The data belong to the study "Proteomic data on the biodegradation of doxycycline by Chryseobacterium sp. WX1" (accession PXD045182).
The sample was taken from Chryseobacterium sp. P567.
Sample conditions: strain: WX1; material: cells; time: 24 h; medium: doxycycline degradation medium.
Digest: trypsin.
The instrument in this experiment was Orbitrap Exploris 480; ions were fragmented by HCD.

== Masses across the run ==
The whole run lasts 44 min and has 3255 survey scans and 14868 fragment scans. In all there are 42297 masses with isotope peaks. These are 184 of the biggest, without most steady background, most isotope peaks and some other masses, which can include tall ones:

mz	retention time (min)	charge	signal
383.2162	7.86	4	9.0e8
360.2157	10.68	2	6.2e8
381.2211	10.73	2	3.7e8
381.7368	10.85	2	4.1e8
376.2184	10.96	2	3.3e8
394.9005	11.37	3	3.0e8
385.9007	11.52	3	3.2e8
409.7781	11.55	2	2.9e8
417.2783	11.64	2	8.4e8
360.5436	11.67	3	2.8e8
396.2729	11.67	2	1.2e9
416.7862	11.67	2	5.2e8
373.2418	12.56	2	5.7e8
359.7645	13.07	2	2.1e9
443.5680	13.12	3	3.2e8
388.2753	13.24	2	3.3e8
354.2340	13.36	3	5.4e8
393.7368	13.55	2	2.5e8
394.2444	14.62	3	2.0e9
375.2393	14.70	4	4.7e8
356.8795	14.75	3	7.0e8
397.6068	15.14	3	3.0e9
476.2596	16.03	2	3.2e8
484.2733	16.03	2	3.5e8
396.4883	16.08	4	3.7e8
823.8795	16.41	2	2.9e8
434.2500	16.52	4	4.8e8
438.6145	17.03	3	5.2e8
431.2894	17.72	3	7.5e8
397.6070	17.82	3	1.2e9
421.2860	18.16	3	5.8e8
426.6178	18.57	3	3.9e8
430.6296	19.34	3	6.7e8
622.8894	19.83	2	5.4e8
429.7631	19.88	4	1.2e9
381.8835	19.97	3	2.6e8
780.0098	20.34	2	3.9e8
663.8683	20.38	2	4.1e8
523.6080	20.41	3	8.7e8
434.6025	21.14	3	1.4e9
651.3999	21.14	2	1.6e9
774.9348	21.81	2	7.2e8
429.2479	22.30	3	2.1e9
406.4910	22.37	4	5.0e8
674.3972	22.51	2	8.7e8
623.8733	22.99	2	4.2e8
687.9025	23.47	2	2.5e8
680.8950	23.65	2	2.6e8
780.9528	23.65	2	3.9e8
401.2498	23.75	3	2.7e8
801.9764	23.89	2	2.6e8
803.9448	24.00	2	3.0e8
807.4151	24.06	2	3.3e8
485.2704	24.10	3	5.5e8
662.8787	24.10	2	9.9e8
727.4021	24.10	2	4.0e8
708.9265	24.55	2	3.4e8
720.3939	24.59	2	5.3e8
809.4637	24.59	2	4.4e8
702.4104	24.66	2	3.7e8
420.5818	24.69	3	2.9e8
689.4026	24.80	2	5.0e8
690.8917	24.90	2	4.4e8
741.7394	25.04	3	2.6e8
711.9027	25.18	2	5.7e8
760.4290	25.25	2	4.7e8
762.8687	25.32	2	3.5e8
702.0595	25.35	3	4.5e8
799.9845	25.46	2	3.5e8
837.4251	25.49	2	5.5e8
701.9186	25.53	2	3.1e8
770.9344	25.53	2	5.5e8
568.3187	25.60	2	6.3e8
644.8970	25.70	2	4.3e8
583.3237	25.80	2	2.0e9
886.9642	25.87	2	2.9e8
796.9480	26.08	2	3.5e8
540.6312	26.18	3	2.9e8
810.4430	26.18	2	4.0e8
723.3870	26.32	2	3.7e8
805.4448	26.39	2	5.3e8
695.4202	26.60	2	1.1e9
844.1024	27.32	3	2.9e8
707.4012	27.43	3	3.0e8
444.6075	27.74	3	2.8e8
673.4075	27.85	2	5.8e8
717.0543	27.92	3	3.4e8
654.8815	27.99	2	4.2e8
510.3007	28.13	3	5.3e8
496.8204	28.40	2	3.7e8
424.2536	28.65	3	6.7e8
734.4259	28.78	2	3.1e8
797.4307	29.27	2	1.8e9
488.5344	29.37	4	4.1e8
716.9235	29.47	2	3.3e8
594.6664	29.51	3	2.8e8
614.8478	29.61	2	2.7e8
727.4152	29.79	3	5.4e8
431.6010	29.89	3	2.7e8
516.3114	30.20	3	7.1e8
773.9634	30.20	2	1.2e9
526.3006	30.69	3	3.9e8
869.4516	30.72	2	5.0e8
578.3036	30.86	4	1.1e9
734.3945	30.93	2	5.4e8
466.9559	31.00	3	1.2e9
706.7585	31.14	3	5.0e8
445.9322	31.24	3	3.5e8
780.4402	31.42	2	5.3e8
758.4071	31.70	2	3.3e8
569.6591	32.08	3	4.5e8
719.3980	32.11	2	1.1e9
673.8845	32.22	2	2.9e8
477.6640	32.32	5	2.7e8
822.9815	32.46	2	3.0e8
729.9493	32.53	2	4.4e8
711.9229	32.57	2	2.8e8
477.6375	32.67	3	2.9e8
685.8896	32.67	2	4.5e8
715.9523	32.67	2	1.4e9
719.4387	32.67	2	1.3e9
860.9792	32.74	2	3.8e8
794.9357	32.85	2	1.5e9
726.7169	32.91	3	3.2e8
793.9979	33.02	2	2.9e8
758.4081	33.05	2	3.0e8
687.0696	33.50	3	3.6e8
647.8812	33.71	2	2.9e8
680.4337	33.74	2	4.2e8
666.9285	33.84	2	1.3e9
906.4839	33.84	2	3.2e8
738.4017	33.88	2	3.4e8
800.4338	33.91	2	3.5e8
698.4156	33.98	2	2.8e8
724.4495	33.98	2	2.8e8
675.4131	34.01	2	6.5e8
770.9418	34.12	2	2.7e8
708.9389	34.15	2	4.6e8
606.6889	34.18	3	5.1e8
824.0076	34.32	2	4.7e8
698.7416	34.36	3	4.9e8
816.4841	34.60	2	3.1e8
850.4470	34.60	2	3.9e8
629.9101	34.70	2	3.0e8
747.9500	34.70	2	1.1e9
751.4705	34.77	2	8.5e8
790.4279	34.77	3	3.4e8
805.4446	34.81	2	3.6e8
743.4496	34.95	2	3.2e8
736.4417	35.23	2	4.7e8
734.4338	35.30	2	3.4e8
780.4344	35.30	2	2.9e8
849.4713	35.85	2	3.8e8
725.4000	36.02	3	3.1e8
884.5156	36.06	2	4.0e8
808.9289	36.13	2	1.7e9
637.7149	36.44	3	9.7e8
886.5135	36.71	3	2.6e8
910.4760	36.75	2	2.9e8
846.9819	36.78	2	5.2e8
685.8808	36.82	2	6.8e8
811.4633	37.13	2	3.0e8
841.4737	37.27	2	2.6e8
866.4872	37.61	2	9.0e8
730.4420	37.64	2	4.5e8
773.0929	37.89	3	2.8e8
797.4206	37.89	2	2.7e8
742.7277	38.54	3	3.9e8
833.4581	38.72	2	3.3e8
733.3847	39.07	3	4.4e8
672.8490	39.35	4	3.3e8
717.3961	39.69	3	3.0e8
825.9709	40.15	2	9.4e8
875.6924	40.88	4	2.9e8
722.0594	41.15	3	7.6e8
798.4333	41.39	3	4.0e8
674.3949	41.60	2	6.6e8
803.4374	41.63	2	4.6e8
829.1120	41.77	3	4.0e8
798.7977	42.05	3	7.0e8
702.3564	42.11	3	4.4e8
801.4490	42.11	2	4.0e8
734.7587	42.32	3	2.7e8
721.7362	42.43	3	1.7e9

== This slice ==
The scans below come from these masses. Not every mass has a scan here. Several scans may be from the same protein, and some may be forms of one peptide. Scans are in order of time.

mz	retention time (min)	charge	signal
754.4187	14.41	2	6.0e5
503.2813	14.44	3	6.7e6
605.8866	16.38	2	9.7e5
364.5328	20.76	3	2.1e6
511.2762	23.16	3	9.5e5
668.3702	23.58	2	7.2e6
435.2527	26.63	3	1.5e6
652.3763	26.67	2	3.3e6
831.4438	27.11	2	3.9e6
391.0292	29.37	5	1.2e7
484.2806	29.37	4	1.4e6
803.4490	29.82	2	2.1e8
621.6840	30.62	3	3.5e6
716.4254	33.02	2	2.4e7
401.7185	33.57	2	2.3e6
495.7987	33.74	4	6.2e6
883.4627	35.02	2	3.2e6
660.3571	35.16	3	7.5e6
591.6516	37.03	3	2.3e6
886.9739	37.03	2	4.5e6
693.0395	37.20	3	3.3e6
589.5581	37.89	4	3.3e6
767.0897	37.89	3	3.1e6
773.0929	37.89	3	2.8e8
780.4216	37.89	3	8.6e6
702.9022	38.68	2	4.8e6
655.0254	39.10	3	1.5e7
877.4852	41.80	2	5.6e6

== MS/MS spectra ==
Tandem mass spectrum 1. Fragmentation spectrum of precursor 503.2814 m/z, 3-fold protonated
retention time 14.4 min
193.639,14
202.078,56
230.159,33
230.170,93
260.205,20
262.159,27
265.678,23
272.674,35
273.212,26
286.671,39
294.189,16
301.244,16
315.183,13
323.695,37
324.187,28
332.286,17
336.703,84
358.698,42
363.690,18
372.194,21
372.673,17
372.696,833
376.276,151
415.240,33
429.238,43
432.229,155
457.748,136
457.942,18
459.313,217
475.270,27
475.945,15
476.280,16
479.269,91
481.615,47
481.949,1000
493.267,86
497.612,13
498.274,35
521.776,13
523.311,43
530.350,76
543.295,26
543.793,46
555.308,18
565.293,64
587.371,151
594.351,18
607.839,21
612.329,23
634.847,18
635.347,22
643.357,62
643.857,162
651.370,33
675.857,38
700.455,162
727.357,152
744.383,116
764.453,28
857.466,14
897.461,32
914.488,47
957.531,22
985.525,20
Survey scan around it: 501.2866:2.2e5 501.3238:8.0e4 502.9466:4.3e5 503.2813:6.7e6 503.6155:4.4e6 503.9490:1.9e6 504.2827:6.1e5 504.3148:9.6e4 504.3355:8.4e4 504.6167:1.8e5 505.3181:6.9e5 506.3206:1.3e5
Labelled peaks: y1 at 376.28 | y2 at 523.31 | y2++ at 262.16 | y3 at 594.35 | y4 at 651.37 | y5 at 764.45 | b1++ at 193.64 | b3++ at 286.67 | b4++ at 315.18 | b5 at 744.38 | b5++ at 372.70 | b6 at 857.47 | b6++ at 429.24 | b7 at 914.49 | b7++ at 457.75 | b8 at 985.53 | b8++ at 493.27 | y2-CH4SO at 459.31 | y2-CH4SO++ at 230.16 | y3-CH4SO at 530.35 | y4-CH4SO at 587.37 | y5-CH4SO at 700.46 | b3-NH3 at 555.31 | b4-NH3 at 612.33 | b5-NH3 at 727.36 | b5-H2O++ at 363.69 | b7-NH3 at 897.46 | a8 at 957.53 | precursor-CH4SO+++ at 481.95 | intact tag at 230.17
Sequences that fit: {"[+229.1629]-RGEGDLGAM[+15.9949]K[+229.1629]": "firm, 99%"}

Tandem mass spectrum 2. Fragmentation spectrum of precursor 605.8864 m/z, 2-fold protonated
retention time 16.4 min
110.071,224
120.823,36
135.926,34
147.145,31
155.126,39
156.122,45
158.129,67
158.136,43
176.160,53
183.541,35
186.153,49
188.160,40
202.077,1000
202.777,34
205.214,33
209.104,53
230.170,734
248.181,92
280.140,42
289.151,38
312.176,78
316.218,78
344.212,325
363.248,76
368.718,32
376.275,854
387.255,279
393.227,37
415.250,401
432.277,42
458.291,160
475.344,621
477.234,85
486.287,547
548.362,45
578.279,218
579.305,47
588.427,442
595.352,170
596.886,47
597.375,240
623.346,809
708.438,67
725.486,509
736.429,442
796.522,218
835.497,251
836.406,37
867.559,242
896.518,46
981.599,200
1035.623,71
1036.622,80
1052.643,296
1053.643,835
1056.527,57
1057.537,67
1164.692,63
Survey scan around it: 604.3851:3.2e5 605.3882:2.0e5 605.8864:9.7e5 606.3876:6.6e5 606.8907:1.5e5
Labelled peaks: y1 at 376.28 | y2 at 475.34 | y3 at 588.43 | y4 at 725.49 | y4++ at 363.25 | y5 at 796.52 | y6 at 867.56 | b1 at 344.21 | b2 at 415.25 | b3 at 486.29 | b4 at 623.35 | b4++ at 312.18 | b5 at 736.43 | b5++ at 368.72 | b6 at 835.50 | a1 at 316.22 | a2 at 387.26 | a3 at 458.29 | a4 at 595.35 | a5 at 708.44 | precursor-H2O++ at 596.89 | precursor-NH3++ at 597.38 | internal AH at 209.10 | internal AAH at 280.14 | internal AAHI at 393.23 | imm. H at 110.07 | intact tag at 230.17
Sequences that fit: {"[+229.1629]-NAAHIVK[+229.1629]": "firm, 99%"}

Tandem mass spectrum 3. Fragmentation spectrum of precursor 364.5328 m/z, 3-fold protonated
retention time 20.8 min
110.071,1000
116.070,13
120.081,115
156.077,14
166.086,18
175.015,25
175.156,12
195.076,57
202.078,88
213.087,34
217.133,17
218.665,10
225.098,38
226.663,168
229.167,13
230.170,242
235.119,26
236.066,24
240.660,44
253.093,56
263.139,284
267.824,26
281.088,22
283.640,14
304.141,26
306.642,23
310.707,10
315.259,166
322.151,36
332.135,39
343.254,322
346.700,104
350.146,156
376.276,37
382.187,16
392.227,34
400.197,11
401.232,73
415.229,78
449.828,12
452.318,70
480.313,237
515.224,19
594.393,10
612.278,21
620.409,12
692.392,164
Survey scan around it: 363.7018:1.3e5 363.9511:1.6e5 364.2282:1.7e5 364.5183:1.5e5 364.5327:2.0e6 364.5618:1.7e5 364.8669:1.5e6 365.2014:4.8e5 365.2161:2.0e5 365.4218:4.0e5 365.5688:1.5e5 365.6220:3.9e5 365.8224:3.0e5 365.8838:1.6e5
Labelled peaks: y1 at 166.09 | y2 at 263.14 | y3 at 400.20 | y4 at 515.22 | y5 at 612.28 | y5++ at 306.64 | b1 at 343.25 | b2 at 480.31 | b2++ at 240.66 | b4 at 692.39 | b4++ at 346.70 | b5++ at 415.23 | y3-H2O at 382.19 | a1 at 315.26 | a2 at 452.32 | internal PD at 213.09 | internal DH-CO at 225.10 | internal HP at 235.12 | internal DH at 253.09 | internal HPD at 350.15 | imm. H at 110.07 | imm. F at 120.08 | intact tag at 230.17
Sequences that fit: {"[+229.1629]-IHPDHPF": "firm, 99%"}

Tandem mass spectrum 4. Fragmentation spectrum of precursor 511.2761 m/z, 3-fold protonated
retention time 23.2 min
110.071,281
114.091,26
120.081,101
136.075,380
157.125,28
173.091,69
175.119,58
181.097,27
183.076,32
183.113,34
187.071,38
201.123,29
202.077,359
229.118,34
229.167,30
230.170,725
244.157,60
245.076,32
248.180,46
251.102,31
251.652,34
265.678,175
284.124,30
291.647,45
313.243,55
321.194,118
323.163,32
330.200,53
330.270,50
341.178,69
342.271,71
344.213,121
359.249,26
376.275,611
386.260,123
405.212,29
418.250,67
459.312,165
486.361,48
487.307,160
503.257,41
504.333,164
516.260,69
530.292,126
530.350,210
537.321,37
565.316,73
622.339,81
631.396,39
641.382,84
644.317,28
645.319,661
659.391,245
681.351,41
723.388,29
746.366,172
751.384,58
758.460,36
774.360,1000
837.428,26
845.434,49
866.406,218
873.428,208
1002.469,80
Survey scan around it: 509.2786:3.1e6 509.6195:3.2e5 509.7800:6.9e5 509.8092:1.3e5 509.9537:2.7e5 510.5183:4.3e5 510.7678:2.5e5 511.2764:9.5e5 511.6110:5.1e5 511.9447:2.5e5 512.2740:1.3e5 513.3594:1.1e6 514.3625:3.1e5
Labelled peaks: none
Sequences that fit: no reliable match

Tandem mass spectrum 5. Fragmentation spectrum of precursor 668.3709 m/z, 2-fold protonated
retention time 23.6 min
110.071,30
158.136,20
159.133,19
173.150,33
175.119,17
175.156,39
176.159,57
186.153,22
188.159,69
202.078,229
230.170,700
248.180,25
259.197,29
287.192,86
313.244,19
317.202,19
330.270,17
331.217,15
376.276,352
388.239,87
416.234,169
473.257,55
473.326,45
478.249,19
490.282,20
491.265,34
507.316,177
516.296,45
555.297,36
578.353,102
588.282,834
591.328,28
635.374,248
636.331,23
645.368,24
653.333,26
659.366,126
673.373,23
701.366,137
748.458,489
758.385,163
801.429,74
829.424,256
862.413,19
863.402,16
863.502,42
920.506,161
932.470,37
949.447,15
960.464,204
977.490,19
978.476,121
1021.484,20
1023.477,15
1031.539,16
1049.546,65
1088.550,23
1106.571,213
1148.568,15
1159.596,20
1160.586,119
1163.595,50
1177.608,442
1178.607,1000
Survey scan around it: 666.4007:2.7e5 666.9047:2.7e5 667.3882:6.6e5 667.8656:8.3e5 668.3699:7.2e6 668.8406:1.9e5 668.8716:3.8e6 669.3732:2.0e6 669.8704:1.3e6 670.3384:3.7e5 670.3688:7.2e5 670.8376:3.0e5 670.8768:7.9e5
Labelled peaks: y1 at 376.28 | y2 at 507.32 | y3 at 578.35 | y4 at 635.37 | y5 at 748.46 | y7 at 920.51 | y8 at 1049.55 | b1 at 287.19 | b2 at 416.23 | b3 at 473.26 | b4 at 588.28 | b5 at 701.37 | b6 at 758.39 | b7 at 829.42 | b8 at 960.46 | y8-H2O at 1031.54 | a1 at 259.20 | a2 at 388.24 | a5 at 673.37 | a7 at 801.43 | a8 at 932.47 | precursor-H2O++ at 659.37 | intact tag at 230.17
Sequences that fit: {"[+229.1629]-GEGDLGAMK[+229.1629]": "firm, 99%"}

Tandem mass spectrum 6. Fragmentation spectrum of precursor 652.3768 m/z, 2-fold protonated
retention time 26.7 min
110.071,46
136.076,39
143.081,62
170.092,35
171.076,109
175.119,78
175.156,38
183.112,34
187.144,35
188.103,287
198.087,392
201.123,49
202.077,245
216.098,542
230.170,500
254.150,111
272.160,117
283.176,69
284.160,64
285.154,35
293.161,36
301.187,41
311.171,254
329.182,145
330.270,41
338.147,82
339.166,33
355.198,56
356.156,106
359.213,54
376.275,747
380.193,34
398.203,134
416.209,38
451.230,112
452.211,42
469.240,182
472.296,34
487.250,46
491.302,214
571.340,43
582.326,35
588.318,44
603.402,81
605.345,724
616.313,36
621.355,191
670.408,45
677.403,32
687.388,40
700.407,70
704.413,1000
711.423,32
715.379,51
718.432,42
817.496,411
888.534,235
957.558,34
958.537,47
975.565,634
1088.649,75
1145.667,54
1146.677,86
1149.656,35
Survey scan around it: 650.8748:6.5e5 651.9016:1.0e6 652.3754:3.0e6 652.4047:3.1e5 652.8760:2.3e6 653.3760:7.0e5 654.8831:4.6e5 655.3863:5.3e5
Labelled peaks: y1 at 376.28 | y2 at 491.30 | y3 at 605.35 | y4 at 704.41 | y5 at 817.50 | y6 at 888.53 | y7 at 975.57 | y8 at 1088.65 | b2 at 216.10 | b3 at 329.18 | b4 at 416.21 | b5 at 487.25 | y3-NH3 at 588.32 | y4-NH3 at 687.39 | y7-H2O at 957.56 | y7-NH3 at 958.54 | b2-H2O at 198.09 | b3-H2O at 311.17 | b4-H2O at 398.20 | b5-H2O at 469.24 | b6-H2O at 582.33 | a2 at 188.10 | a3 at 301.19 | internal IS-H2O at 183.11 | internal IS at 201.12 | internal ISA-H2O at 254.15 | internal ISA at 272.16 | intact tag at 230.17
Sequences that fit: {"NTISAIVNDK[+229.1629]": "firm, 99%"}

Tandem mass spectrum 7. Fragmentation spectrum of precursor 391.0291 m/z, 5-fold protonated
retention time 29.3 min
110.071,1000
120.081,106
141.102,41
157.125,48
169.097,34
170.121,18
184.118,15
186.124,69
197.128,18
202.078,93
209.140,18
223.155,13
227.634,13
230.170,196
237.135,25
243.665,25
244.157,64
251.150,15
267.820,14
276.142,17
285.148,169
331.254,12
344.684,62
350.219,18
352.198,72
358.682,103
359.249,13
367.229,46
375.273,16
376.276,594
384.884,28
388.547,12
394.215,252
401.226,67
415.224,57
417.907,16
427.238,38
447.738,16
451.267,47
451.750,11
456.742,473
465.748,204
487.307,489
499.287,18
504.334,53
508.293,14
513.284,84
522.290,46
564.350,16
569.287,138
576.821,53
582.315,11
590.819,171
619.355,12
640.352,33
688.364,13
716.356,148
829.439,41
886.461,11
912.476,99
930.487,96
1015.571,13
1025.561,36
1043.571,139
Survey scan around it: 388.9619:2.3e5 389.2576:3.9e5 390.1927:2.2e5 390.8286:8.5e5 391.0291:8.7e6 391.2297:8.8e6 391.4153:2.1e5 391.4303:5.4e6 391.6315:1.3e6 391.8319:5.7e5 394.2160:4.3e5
Labelled peaks: y1 at 376.28 | y2 at 504.33 | b1 at 367.23 | b1++ at 184.12 | b2++ at 227.63 | b3 at 569.29 | b3++ at 285.15 | b4 at 716.36 | b4++ at 358.68 | b5 at 829.44 | b5++ at 415.22 | b6 at 930.49 | b6++ at 465.75 | b7 at 1043.57 | b7++ at 522.29 | b8++ at 590.82 | b8+++ at 394.22 | b9++ at 640.35 | b9+++ at 427.24 | y1-NH3 at 359.25 | y2-NH3 at 487.31 | y2-NH3++ at 244.16 | b3-H2O++ at 276.14 | b6-H2O at 912.48 | b6-H2O++ at 456.74 | b7-H2O at 1025.56 | b7-H2O++ at 513.28 | a4 at 688.36 | a7 at 1015.57 | internal PA-CO at 141.10 | internal PA at 169.10 | internal VP at 197.13 | internal HV-CO at 209.14 | internal LH-CO at 223.16 | internal HV at 237.14 | internal LH at 251.15 | internal LHV at 350.22 | internal TLH at 352.20 | internal TLHV at 451.27 | imm. H at 110.07 | imm. F at 120.08 | intact tag at 230.17
Sequences that fit: {"[+229.1629]-HSDFITLHVPAQK[+229.1629]": "tentative, 60%", "[+229.1629]-HSDFITIHVPAQK[+229.1629]": "tentative, 40%"}
I/L variants: identical fragment masses.

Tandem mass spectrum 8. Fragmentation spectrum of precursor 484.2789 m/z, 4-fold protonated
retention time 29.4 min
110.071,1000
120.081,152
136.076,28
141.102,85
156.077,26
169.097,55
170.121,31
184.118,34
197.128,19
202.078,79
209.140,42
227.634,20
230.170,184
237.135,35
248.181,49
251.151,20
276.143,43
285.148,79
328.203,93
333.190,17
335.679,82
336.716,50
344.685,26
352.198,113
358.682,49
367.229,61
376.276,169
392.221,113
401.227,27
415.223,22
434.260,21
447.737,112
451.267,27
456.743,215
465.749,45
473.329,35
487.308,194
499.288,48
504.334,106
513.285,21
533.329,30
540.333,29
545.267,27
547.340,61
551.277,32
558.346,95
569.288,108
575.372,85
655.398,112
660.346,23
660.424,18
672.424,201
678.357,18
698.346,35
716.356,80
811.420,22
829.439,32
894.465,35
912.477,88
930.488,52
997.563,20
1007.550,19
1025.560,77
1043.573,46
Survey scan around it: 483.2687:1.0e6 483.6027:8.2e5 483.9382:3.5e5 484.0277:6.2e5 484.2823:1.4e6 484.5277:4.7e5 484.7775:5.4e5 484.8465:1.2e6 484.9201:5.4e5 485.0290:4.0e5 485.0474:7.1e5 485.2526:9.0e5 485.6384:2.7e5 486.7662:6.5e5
Labelled peaks: none
Sequences that fit: none found

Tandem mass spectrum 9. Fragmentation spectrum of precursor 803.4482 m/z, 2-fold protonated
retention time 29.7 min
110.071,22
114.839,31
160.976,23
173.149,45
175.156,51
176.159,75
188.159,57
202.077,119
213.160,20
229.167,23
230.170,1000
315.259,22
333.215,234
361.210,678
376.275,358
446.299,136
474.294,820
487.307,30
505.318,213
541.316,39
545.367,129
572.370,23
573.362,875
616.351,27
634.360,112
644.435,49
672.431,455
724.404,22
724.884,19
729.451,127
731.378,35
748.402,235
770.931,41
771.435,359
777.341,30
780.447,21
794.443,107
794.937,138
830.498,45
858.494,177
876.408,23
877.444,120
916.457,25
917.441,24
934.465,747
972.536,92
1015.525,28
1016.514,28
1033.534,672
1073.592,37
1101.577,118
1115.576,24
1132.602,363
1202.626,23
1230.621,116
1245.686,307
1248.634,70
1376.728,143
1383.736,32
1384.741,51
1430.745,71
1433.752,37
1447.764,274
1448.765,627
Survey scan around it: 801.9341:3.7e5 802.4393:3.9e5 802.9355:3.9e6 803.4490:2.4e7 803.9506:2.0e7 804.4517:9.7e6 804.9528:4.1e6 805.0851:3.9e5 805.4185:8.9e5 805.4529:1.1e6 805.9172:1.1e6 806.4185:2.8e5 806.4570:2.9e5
Labelled peaks: y1 at 376.28 | y2 at 505.32 | y3 at 634.36 | y4 at 748.40 | y5 at 877.44 | y6 at 934.47 | y7 at 1033.53 | y8 at 1132.60 | y9 at 1245.69 | b1 at 361.21 | b2 at 474.29 | b3 at 573.36 | b4 at 672.43 | b5 at 729.45 | b6 at 858.49 | b7 at 972.54 | b8 at 1101.58 | b9 at 1230.62 | y2-H2O at 487.31 | y3-H2O at 616.35 | y4-NH3 at 731.38 | y6-H2O at 916.46 | y6-NH3 at 917.44 | y7-H2O at 1015.53 | y7-NH3 at 1016.51 | y8-NH3 at 1115.58 | a1 at 333.22 | a2 at 446.30 | a3 at 545.37 | a4 at 644.44 | a6 at 830.50 | a9 at 1202.63 | precursor-H2O++ at 794.44 | precursor-NH3++ at 794.94 | internal LV at 213.16 | intact tag at 230.17
Sequences that fit: {"[+229.1629]-MLVVGENEEK[+229.1629]": "good, 90%", "[+229.1629]-MIVVGENEEK[+229.1629]": "speculative, 10%"}
I/L variants: identical fragment masses.

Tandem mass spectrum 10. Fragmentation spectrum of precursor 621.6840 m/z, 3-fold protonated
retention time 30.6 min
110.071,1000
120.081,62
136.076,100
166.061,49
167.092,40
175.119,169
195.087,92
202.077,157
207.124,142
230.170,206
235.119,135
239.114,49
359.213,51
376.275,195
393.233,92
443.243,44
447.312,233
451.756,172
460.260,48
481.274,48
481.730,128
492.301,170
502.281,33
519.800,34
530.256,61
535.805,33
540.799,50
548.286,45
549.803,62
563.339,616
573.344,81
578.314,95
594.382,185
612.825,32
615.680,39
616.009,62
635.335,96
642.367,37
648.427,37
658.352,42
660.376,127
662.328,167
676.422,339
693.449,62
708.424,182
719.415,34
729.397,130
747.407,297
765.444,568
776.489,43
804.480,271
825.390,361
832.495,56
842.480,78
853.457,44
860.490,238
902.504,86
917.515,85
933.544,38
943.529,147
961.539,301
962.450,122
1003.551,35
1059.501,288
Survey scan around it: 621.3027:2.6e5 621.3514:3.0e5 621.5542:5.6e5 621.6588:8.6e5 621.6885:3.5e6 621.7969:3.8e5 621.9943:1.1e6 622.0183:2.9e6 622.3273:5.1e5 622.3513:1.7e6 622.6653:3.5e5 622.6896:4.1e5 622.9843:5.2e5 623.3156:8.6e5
Labelled peaks: y1 at 376.28 | y2 at 447.31 | y3 at 594.38 | y4 at 708.42 | y5 at 765.44 | y6 at 902.50 | y6++ at 451.76 | y7 at 1003.55 | y7++ at 502.28 | b1 at 359.21 | b2 at 460.26 | b3 at 573.34 | b4 at 660.38 | b5 at 747.41 | b6 at 860.49 | b7 at 961.54 | b8++ at 549.80 | b9++ at 578.31 | b10++ at 635.34 | y6-NH3++ at 443.24 | b4-H2O at 642.37 | b5-H2O at 729.40 | b6-H2O at 842.48 | b7-H2O at 943.53 | b8-H2O++ at 540.80 | a5 at 719.42 | a6 at 832.50 | a7 at 933.54 | precursor-H2O+++ at 615.68 | precursor-NH3+++ at 616.01 | internal HG-CO at 167.09 | internal HG at 195.09 | internal TH at 239.11 | imm. H at 110.07 | imm. F at 120.08 | intact tag at 230.17
Sequences that fit: {"[+229.1629]-ETLSSLTHGNFAK[+229.1629]": "firm, 99%"}

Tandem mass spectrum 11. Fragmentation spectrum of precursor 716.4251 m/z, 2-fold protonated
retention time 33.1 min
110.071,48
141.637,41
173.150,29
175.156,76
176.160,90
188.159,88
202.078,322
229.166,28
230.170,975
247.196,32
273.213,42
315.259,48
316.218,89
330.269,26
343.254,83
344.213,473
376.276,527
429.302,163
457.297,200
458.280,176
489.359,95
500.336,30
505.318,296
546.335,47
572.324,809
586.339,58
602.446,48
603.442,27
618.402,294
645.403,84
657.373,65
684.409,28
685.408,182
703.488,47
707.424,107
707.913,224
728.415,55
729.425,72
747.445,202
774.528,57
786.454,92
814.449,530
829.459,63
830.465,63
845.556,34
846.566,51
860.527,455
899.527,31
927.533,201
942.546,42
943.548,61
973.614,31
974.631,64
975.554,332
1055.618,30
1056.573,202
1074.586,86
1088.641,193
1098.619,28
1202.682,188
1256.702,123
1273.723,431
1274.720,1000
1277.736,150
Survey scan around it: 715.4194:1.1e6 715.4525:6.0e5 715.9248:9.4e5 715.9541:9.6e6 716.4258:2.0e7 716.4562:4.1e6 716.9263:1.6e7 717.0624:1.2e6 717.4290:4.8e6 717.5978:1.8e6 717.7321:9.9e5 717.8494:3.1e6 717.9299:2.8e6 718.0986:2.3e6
Labelled peaks: y1 at 376.28 | y2 at 505.32 | y3 at 618.40 | y4 at 747.45 | y5 at 860.53 | y6 at 975.55 | y7 at 1088.64 | b1 at 344.21 | b2 at 457.30 | b3 at 572.32 | b4 at 685.41 | b5 at 814.45 | b6 at 927.53 | b7 at 1056.57 | a1 at 316.22 | a2 at 429.30 | a5 at 786.45 | precursor-H2O++ at 707.42 | precursor-NH3++ at 707.91 | intact tag at 230.17
Sequences that fit: {"[+229.1629]-NLDLELEK[+229.1629]": "fair, 70%"}

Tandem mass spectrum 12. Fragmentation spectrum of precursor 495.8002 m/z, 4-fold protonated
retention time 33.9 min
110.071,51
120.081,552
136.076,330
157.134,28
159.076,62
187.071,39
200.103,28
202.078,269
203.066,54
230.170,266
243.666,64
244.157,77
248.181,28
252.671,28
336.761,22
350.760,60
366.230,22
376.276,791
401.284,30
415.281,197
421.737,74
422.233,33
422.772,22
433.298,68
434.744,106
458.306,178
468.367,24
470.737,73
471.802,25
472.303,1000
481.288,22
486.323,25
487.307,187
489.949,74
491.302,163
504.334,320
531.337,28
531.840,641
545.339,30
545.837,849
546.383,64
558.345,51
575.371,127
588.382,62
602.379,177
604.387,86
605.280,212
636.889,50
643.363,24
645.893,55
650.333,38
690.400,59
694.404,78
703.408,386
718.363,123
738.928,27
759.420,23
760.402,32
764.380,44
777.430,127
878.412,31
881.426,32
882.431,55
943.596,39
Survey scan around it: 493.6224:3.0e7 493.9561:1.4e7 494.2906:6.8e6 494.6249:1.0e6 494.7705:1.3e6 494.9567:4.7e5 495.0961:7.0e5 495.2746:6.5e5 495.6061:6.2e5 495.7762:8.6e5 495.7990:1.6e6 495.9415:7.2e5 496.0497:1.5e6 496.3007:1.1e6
Labelled peaks: y1 at 376.28 | y2 at 504.33 | y2++ at 252.67 | y3 at 575.37 | y4 at 690.40 | y5 at 777.43 | b2++ at 350.76 | b3++ at 415.28 | b4 at 943.60 | b4++ at 472.30 | b5++ at 545.84 | b6++ at 602.38 | b7++ at 645.89 | b8++ at 703.41 | b9++ at 738.93 | y2-H2O at 486.32 | y2-NH3 at 487.31 | y2-NH3++ at 244.16 | y3-NH3 at 558.35 | y5-H2O at 759.42 | y5-NH3 at 760.40 | b7-H2O++ at 636.89 | b8-H2O++ at 694.40 | internal DA-CO at 159.08 | internal DA at 187.07 | internal AQ at 200.10 | internal SD at 203.07 | imm. F at 120.08 | intact tag at 230.17
Sequences that fit: {"[+229.1629]-K[+229.1629]LENFLSDAQK[+229.1629]": "firm, 99%"}

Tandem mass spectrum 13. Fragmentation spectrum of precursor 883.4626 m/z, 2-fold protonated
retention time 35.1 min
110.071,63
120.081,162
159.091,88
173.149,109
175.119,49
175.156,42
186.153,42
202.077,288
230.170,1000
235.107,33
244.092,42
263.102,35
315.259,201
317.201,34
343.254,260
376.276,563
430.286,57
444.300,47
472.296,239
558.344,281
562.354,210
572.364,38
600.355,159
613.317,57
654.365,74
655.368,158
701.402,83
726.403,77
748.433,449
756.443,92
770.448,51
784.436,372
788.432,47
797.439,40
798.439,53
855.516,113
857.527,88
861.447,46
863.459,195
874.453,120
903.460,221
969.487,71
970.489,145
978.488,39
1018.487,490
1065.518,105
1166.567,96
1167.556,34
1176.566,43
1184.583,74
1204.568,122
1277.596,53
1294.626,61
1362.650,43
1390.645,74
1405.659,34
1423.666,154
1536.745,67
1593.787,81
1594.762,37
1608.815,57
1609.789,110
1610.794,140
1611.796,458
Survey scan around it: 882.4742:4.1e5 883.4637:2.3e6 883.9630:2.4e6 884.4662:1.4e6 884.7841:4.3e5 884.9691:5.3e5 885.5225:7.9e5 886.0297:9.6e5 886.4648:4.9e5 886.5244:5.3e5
Labelled peaks: y1 at 376.28 | y2 at 562.35 | y3 at 748.43 | y4 at 863.46 | y5 at 978.49 | y6 at 1065.52 | y7 at 1166.57 | y8 at 1294.63 | y9 at 1423.67 | b1 at 343.25 | b2 at 472.30 | b3 at 600.36 | b4 at 701.40 | b5 at 788.43 | b6 at 903.46 | b7 at 1018.49 | b8 at 1204.57 | b9 at 1390.65 | y8-NH3 at 1277.60 | y9-H2O at 1405.66 | a1 at 315.26 | a2 at 444.30 | a3 at 572.36 | a8 at 1176.57 | a9 at 1362.65 | precursor-H2O++ at 874.45 | imm. W at 159.09 | intact tag at 230.17
Sequences that fit: {"[+229.1629]-IEQTSDDWWK[+229.1629]": "firm, 99%"}

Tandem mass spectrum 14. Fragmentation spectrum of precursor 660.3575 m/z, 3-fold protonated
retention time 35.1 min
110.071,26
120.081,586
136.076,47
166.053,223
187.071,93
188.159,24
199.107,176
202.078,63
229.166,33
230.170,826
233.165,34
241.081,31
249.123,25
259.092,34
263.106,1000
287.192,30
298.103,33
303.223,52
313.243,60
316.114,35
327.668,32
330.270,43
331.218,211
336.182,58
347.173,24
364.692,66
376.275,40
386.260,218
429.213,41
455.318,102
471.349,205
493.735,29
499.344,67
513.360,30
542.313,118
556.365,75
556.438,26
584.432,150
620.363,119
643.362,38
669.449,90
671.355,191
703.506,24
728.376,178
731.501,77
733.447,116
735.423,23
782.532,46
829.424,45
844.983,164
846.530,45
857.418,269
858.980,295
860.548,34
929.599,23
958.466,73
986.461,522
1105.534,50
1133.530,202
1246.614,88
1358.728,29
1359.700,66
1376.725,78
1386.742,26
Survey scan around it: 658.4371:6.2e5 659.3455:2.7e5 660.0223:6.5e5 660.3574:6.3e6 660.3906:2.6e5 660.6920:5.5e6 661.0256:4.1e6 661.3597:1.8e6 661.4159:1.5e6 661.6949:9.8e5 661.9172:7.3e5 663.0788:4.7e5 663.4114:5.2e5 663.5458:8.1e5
Labelled peaks: y1 at 166.05 | y2 at 263.11 | y3 at 620.36 | y4 at 733.45 | y5 at 846.53 | b1 at 331.22 | b3 at 542.31 | b4 at 671.36 | b5 at 728.38 | b6 at 857.42 | b7 at 986.46 | b8 at 1133.53 | b9 at 1246.61 | b10 at 1359.70 | b11++ at 858.98 | y2-CH4SO at 199.11 | y3-CH4SO at 556.37 | y4-CH4SO at 669.45 | y5-CH4SO at 782.53 | y6-CH4SO at 929.60 | a1 at 303.22 | a4 at 643.36 | a6 at 829.42 | a7 at 958.47 | a8 at 1105.53 | internal EG at 187.07 | internal EE-H2O at 241.08 | internal EE at 259.09 | internal EGE-H2O at 298.10 | internal EGE at 316.11 | internal K[+229.1629]P at 455.32 | internal LK[+229.1629] at 471.35 | internal LLK[+229.1629] at 584.43 | internal FLLK[+229.1629] at 731.50 | imm. F at 120.08 | intact tag at 230.17
Sequences that fit: {"[+229.1629]-TPNEGEEFLLK[+229.1629]PM[+15.9949]": "firm, 99%"}

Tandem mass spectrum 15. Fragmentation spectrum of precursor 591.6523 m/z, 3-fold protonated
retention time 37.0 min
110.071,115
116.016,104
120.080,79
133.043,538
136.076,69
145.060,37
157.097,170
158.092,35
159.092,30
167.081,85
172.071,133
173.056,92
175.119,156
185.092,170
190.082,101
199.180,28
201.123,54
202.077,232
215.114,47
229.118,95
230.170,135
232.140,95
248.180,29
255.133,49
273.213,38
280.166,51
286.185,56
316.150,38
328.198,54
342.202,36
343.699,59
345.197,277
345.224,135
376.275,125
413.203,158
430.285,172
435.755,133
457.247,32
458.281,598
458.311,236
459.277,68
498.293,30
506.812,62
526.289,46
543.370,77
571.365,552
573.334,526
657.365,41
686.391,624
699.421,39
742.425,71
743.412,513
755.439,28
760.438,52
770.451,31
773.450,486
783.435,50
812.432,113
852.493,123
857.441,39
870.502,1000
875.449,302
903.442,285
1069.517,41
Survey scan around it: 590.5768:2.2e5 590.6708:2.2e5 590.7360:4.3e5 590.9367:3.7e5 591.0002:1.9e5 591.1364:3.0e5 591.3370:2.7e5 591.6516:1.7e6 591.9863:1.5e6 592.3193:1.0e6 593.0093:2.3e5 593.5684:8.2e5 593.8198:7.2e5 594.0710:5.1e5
Labelled peaks: y1 at 175.12 | y2 at 232.14 | y3 at 345.22 | y4 at 458.31 | y5 at 573.33 | y7 at 773.45 | y8 at 870.50 | y8++ at 435.76 | b1 at 345.20 | b2 at 458.28 | b3 at 571.37 | b4 at 686.39 | b5 at 743.41 | b6 at 903.44 | y1-NH3 at 158.09 | y2-NH3 at 215.11 | y3-NH3 at 328.20 | y7-H2O at 755.44 | y8-H2O at 852.49 | b8-H2O at 1069.52 | a2 at 430.29 | a3 at 543.37 | a6 at 875.45 | internal DG-CO at 145.06 | internal PS-CO at 157.10 | internal PS-H2O at 167.08 | internal DG at 173.06 | internal PS at 185.09 | internal SI at 201.12 | internal ID at 229.12 | internal SID at 316.15 | internal IID at 342.20 | internal PSID at 413.20 | internal PSIDI at 526.29 | imm. C(cam) at 133.04 | intact tag at 230.17
Sequences that fit: {"[+229.1629]-DIIDGC[+57.0215]PSIDIIGR": "firm, 99%"}

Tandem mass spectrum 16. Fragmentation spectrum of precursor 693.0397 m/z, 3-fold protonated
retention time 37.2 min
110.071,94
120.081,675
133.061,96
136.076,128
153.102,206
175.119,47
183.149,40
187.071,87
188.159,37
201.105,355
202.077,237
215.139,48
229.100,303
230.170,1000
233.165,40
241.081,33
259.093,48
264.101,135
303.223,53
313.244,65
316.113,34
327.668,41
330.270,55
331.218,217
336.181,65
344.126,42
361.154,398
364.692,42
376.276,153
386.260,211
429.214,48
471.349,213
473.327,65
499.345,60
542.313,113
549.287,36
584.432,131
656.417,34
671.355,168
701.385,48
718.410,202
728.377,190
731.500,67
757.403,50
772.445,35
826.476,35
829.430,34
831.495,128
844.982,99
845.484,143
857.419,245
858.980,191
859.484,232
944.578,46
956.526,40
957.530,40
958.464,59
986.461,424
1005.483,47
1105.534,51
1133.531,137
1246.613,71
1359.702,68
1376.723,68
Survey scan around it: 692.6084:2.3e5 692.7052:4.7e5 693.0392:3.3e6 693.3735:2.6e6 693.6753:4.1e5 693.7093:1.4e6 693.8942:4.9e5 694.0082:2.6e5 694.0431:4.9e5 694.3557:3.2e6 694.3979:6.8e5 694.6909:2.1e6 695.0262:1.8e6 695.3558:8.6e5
Relative to scan 14, the neutral mass is about 98.05 Da heavier. Shared peaks include that scan's b4, b5, b6, b7, b8, b9, b10 and b11++. Moved by the same mass: that scan's y1 to 264.10 (y2 here), y2 to 361.15 (y3 here), y3 to 718.41 (y4 here), y4 to 831.50 (y5 here), y5 to 944.58 (y6 here).
Labelled peaks: y1 at 133.06 | y2 at 264.10 | y3 at 361.15 | y4 at 718.41 | y5 at 831.50 | y6 at 944.58 | b1 at 331.22 | b3 at 542.31 | b4 at 671.36 | b5 at 728.38 | b6 at 857.42 | b7 at 986.46 | b8 at 1133.53 | b9 at 1246.61 | b10 at 1359.70 | b11++ at 858.98 | y3-NH3 at 344.13 | y4-NH3 at 701.39 | a1 at 303.22 | a6 at 829.43 | a7 at 958.46 | a8 at 1105.53 | internal EG at 187.07 | internal PM-CO at 201.11 | internal PM at 229.10 | internal EE-H2O at 241.08 | internal EE at 259.09 | internal EGE at 316.11 | internal LK[+229.1629] at 471.35 | internal LLK[+229.1629] at 584.43 | internal FLLK[+229.1629] at 731.50 | imm. F at 120.08 | intact tag at 230.17 | b11++ isotope at 859.48
Sequences that fit: {"[+229.1629]-TPNEGEEFLLK[+229.1629]PMN": "firm, 99%"}

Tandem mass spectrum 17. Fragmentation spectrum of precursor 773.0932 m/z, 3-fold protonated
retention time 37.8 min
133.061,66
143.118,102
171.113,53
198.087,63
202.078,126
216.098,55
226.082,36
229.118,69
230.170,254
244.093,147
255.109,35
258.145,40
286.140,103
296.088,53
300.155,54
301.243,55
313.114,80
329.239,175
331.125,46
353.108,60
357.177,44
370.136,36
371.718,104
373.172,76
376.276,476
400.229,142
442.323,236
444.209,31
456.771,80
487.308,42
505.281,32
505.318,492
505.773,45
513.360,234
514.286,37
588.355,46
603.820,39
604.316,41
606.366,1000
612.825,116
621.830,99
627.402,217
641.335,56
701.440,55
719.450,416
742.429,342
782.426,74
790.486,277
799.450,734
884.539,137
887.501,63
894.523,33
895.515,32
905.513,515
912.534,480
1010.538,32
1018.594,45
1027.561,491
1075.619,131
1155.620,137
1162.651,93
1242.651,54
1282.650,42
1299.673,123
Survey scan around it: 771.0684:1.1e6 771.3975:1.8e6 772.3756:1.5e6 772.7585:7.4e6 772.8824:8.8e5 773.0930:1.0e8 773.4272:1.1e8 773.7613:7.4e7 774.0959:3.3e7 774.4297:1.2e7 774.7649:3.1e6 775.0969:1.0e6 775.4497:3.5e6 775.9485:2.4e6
Labelled peaks: y1 at 376.28 | y2 at 505.32 | y3 at 606.37 | y4 at 719.45 | y5 at 790.49 | y6 at 905.51 | y7 at 1018.59 | y8 at 1075.62 | y9 at 1162.65 | b1 at 329.24 | b2 at 442.32 | b3 at 513.36 | b4 at 627.40 | b5 at 742.43 | b6 at 799.45 | b7 at 912.53 | b8 at 1027.56 | b9 at 1155.62 | b10 at 1242.65 | b11 at 1299.67 | y2-H2O at 487.31 | y3-H2O at 588.36 | y4-H2O at 701.44 | y6-H2O at 887.50 | b6-NH3 at 782.43 | b7-H2O at 894.52 | b7-NH3 at 895.52 | b8-NH3 at 1010.54 | b11-NH3 at 1282.65 | a1 at 301.24 | a7 at 884.54 | internal GL-CO at 143.12 | internal GL at 171.11 | internal QS-H2O at 198.09 | internal QS at 216.10 | internal LD at 229.12 | internal DQ at 244.09 | internal SGI at 258.15 | internal DGL at 286.14 | internal IDA at 300.16 | internal DQS-H2O at 313.11 | internal DQS at 331.13 | internal LDQ at 357.18 | internal SGID at 373.17 | internal LDQS at 444.21 | intact tag at 230.17
Sequences that fit: {"[+229.1629]-VLANDGLDQSGIDALTEK[+229.1629]": "firm, 99%"}

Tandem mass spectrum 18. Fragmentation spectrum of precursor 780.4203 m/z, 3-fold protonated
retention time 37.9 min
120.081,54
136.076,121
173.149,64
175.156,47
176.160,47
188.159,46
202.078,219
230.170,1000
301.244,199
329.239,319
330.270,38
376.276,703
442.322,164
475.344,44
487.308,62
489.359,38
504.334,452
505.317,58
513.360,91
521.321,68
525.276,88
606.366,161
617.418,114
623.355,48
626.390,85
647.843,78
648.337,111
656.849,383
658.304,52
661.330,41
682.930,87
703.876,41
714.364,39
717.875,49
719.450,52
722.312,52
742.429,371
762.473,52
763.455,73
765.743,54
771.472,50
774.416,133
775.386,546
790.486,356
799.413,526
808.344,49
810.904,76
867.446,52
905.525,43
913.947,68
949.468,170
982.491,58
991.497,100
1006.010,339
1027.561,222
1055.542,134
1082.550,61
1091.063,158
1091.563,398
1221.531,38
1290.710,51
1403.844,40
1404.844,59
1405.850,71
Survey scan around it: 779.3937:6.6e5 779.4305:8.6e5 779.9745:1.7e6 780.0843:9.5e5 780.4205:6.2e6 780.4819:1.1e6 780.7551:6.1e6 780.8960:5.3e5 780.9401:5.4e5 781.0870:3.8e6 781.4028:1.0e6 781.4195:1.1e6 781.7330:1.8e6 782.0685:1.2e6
Against scan 17, the neutral mass is about 21.98 Da heavier. Shared peaks include that scan's b2, b3, b5, y1, y2, y3, y4 and y5.
Labelled peaks: y1 at 376.28 | y2 at 505.32 | y3 at 606.37 | y4 at 719.45 | y5 at 790.49 | y10 at 1290.71 | y11++ at 714.36 | y13++ at 799.41 | y15++ at 913.95 | y16++ at 949.47 | y17++ at 1006.01 | b1 at 329.24 | b2 at 442.32 | b3 at 513.36 | b5 at 742.43 | y2-H2O at 487.31 | a1 at 301.24 | precursor-H2O+++ at 774.42 | intact tag at 230.17
Sequences that fit: {"[+229.1629]-VLANDGLDQSGIDALTEK[+229.1629] with a sodium ion in place of a proton (+21.982 Da) (unlocalised)": "good, 90%"}

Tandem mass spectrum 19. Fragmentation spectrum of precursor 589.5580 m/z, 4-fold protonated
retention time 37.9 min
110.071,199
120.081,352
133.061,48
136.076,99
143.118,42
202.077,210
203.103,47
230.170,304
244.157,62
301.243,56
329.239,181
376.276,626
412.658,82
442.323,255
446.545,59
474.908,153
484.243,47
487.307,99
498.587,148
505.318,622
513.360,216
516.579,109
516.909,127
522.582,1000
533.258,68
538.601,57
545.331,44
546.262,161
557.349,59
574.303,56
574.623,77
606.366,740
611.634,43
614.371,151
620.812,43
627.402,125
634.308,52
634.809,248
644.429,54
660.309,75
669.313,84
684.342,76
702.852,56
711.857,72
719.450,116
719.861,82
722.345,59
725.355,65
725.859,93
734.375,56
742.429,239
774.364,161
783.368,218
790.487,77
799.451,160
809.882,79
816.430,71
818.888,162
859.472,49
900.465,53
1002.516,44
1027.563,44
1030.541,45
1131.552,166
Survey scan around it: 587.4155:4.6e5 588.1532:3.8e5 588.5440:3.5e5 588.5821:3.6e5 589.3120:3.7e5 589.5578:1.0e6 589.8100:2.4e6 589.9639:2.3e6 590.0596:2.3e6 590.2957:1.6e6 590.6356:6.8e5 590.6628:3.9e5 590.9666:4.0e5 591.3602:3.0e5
Relative to scan 17, the neutral mass is about 37.95 Da heavier. Shared peaks include scan 17's b4, b5, b6, y1, y2, y3, y4 and y5.
Labelled peaks: y1 at 376.28 | y2 at 505.32 | y3 at 606.37 | y4 at 719.45 | y5 at 790.49 | y11++ at 722.35 | b1 at 329.24 | b2 at 442.32 | b3 at 513.36 | b4 at 627.40 | b5 at 742.43 | b6 at 799.45 | y2-H2O at 487.31 | y2-H2O++ at 244.16 | a1 at 301.24 | intact tag at 230.17
Sequences that fit: {"[+229.1629]-VLANDGLDQSGIDALTEK[+229.1629] plus a calcium ion in place of two protons (+37.947 Da), site not determined": "good, 90%"}

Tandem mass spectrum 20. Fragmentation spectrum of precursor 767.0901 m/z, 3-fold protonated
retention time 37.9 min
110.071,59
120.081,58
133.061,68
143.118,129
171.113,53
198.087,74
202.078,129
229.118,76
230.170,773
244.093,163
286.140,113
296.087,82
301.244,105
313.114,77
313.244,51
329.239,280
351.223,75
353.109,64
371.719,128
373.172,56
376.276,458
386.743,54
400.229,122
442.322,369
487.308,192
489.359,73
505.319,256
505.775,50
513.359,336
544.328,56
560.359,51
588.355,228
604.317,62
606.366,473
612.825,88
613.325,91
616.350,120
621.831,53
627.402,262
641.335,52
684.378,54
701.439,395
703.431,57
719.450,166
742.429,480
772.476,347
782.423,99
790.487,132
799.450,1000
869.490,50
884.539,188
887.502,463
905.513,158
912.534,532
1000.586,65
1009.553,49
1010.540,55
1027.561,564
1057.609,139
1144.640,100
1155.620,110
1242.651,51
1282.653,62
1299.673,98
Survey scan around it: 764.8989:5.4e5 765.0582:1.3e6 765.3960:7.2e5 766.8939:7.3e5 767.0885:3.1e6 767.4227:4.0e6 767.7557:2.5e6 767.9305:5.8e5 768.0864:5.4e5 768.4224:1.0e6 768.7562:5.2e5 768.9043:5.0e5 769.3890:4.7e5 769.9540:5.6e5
Labelled peaks: none
Sequences that fit: none found

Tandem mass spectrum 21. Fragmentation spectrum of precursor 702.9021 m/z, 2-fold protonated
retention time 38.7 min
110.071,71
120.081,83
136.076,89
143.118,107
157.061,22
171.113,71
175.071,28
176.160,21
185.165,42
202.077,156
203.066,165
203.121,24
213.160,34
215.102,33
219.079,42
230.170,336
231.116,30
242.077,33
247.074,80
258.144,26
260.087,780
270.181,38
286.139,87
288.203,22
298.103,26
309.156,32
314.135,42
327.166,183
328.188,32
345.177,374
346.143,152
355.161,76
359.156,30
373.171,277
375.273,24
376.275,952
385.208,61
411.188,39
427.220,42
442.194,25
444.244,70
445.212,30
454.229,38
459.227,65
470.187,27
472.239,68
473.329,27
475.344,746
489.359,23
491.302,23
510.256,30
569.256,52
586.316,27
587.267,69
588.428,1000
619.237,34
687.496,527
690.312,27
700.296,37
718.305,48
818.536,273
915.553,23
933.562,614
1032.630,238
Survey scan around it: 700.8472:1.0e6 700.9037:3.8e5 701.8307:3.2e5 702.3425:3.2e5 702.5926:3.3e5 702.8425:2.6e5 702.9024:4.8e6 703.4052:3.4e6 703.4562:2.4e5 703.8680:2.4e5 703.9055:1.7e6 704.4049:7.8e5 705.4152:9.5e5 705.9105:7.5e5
Labelled peaks: y1 at 376.28 | y2 at 475.34 | y3 at 588.43 | y4 at 687.50 | y5 at 818.54 | y6 at 933.56 | y7 at 1032.63 | b2 at 203.07 | b3 at 260.09 | b4 at 373.17 | b5 at 472.24 | b6 at 587.27 | b7 at 718.31 | y6-H2O at 915.55 | b3-H2O at 242.08 | b4-H2O at 355.16 | b5-H2O at 454.23 | b6-H2O at 569.26 | b7-H2O at 700.30 | a2 at 175.07 | a4 at 345.18 | a5 at 444.24 | a7 at 690.31 | internal GL-CO at 143.12 | internal GL at 171.11 | internal LV-CO at 185.17 | internal MV-CO at 203.12 | internal LV at 213.16 | internal VD at 215.10 | internal DM-CO at 219.08 | internal MV at 231.12 | internal DM at 247.07 | internal GLV at 270.18 | internal DGL at 286.14 | internal LVD at 328.19 | internal VDM at 346.14 | internal DGLV at 385.21 | internal VDMV at 445.21 | internal LVDM at 459.23 | intact tag at 230.17
Sequences that fit: {"SDGLVDMVLVK[+229.1629]": "firm, 99%"}

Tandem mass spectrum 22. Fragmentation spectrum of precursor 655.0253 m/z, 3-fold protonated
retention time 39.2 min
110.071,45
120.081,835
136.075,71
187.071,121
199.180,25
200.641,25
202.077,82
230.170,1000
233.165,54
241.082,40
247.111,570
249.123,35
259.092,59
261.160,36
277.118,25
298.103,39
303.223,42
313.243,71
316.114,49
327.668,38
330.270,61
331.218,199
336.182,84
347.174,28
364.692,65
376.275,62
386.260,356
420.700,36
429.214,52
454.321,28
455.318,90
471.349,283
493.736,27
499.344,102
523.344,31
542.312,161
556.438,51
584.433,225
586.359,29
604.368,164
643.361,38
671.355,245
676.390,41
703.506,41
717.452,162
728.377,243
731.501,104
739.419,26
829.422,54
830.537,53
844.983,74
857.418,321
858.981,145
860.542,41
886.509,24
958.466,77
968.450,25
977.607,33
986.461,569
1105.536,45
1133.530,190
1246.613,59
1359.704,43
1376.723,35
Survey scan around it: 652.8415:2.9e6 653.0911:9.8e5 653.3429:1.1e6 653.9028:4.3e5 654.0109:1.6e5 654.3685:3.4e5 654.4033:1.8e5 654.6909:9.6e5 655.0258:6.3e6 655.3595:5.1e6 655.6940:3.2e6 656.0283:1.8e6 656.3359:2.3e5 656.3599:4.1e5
Compared with scan 14, the neutral mass is about 16.00 Da lighter. The peaks in common include scan 14's b4, b5, b6, b7, b8, b9, b10 and b11++. Moved by the same mass: scan 14's y2 to 247.11, y3 to 604.37, y4 to 717.45, y5 to 830.54.
Labelled peaks: y2 at 247.11 | y3 at 604.37 | y4 at 717.45 | y5 at 830.54 | y6 at 977.61 | b1 at 331.22 | b3 at 542.31 | b4 at 671.36 | b5 at 728.38 | b6 at 857.42 | b7 at 986.46 | b8 at 1133.53 | b9 at 1246.61 | b10 at 1359.70 | b11++ at 858.98 | y3-H2O at 586.36 | b7-H2O at 968.45 | a1 at 303.22 | a4 at 643.36 | a6 at 829.42 | a7 at 958.47 | a8 at 1105.54 | internal EG at 187.07 | internal FL-CO at 233.17 | internal EE-H2O at 241.08 | internal EF-CO at 249.12 | internal EE at 259.09 | internal FL at 261.16 | internal EF at 277.12 | internal EGE-H2O at 298.10 | internal EGE at 316.11 | internal K[+229.1629]P at 455.32 | internal LK[+229.1629] at 471.35 | internal LLK[+229.1629] at 584.43 | internal FLLK[+229.1629] at 731.50 | imm. F at 120.08 | intact tag at 230.17
Sequences that fit: {"[+229.1629]-TPNEGEEFLLK[+229.1629]PM": "firm, 99%"}

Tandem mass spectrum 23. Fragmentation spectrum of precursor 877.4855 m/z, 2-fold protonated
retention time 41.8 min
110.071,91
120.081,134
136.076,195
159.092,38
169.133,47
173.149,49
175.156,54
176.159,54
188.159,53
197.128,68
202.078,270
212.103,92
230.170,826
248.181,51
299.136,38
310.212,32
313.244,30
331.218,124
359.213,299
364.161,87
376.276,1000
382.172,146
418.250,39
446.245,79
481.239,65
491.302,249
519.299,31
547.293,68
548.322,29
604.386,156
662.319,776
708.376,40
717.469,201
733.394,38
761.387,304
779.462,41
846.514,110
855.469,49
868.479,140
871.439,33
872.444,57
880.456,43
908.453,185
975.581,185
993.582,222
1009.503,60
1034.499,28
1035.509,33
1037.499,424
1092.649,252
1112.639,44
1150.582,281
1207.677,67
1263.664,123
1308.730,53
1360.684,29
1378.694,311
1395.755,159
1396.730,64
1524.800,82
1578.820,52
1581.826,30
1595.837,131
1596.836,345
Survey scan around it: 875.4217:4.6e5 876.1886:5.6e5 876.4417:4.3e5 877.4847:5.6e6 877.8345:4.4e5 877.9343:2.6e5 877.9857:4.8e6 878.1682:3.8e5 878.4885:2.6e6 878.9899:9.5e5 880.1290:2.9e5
Labelled peaks: y1 at 376.28 | y2 at 491.30 | y3 at 604.39 | y4 at 717.47 | y5 at 846.51 | y6 at 993.58 | y7 at 1092.65 | y8 at 1207.68 | y9 at 1308.73 | y10 at 1395.76 | b1 at 359.21 | b2 at 446.25 | b3 at 547.29 | b4 at 662.32 | b5 at 761.39 | b6 at 908.45 | b7 at 1037.50 | b8 at 1150.58 | b9 at 1263.66 | b10 at 1378.69 | b10-H2O at 1360.68 | a1 at 331.22 | a2 at 418.25 | a3 at 519.30 | a5 at 733.39 | a6 at 880.46 | a7 at 1009.50 | precursor-H2O++ at 868.48 | imm. F at 120.08 | intact tag at 230.17
Sequences that fit: {"[+229.1629]-ESTDVFELLDK[+229.1629]": "firm, 99%"}

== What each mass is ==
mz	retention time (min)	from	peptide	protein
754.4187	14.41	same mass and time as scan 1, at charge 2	[+229.1629]-RGEGDLGAM[+15.9949]K[+229.1629]	thrS
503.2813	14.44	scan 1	[+229.1629]-RGEGDLGAM[+15.9949]K[+229.1629]	thrS
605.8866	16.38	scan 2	[+229.1629]-NAAHIVK[+229.1629]	Glycerol-3-phosphate dehydrogenase/oxidase (A0A411DNH3)
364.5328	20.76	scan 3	[+229.1629]-IHPDHPF	Glycerol-3-phosphate dehydrogenase/oxidase (A0A411DNH3)
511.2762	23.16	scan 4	unassigned	-
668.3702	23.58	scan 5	[+229.1629]-GEGDLGAMK[+229.1629]	thrS
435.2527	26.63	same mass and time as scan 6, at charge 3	NTISAIVNDK[+229.1629]	thrS
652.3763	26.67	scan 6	NTISAIVNDK[+229.1629]	thrS
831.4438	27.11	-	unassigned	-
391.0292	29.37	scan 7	[+229.1629]-HSDFITLHVPAQK[+229.1629] (I or L uncertain)	3-phosphoglycerate dehydrogenase (A0A411DM41)
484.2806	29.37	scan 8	unassigned	-
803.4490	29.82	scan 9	[+229.1629]-MLVVGENEEK[+229.1629]	thrS
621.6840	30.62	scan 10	[+229.1629]-ETLSSLTHGNFAK[+229.1629]	dnaB
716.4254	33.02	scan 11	[+229.1629]-NLDLELEK[+229.1629] (uncertain)	-
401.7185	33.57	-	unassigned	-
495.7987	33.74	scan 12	[+229.1629]-K[+229.1629]LENFLSDAQK[+229.1629]	thrS
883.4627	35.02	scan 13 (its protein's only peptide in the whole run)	[+229.1629]-IEQTSDDWWK[+229.1629]	SH3 domain-containing protein (A0A411DJK0) (rests on one peptide)
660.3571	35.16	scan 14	[+229.1629]-TPNEGEEFLLK[+229.1629]PM[+15.9949]	thrS
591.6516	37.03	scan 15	[+229.1629]-DIIDGC[+57.0215]PSIDIIGR	3-phosphoglycerate dehydrogenase (A0A411DM41)
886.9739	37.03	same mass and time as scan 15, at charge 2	[+229.1629]-DIIDGC[+57.0215]PSIDIIGR	3-phosphoglycerate dehydrogenase (A0A411DM41)
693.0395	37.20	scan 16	[+229.1629]-TPNEGEEFLLK[+229.1629]PMN	thrS
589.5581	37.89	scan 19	[+229.1629]-VLANDGLDQSGIDALTEK[+229.1629] plus a calcium ion in place of two protons (+37.947 Da), site not determined	3-phosphoglycerate dehydrogenase (A0A411DM41)
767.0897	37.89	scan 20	unassigned	-
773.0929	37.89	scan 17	[+229.1629]-VLANDGLDQSGIDALTEK[+229.1629]	3-phosphoglycerate dehydrogenase (A0A411DM41)
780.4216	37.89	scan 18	[+229.1629]-VLANDGLDQSGIDALTEK[+229.1629] with a sodium ion in place of a proton (+21.982 Da) (unlocalised)	3-phosphoglycerate dehydrogenase (A0A411DM41)
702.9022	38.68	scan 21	SDGLVDMVLVK[+229.1629]	Diacylglycerol kinase (A0A411DU42)
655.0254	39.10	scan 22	[+229.1629]-TPNEGEEFLLK[+229.1629]PM	thrS
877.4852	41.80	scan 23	[+229.1629]-ESTDVFELLDK[+229.1629]	dnaB

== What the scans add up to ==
- Scans 1, 5, 6, 9, 12, 14, 16 and 22: 7 peptides of Threonine--tRNA ligase (thrS, A0A411DN11, Chryseobacterium indologenes). These scans cover residues 34-43, 274-284, 321-334, 598-607 and 616-625 of its 639 residues.
- Scans 2 and 3: 2 peptides of Glycerol-3-phosphate dehydrogenase/oxidase (EU348_12305, A0A411DNH3, Chryseobacterium indologenes). These scans cover residues 89-95 and 442-448 of its 532 residues.
- Scans 7, 15, 17, 18 and 19: 3 peptides of 3-phosphoglycerate dehydrogenase (EU348_09225, A0A411DM41, Chryseobacterium indologenes). These scans cover residues 3-20, 57-70 and 209-221 of its 319 residues.
- Scans 10 and 23: 2 peptides of Replicative DNA helicase (dnaB, A0AAD1DWI1, Chryseobacterium indologenes). These scans cover residues 5-17 and 149-159 of its 528 residues.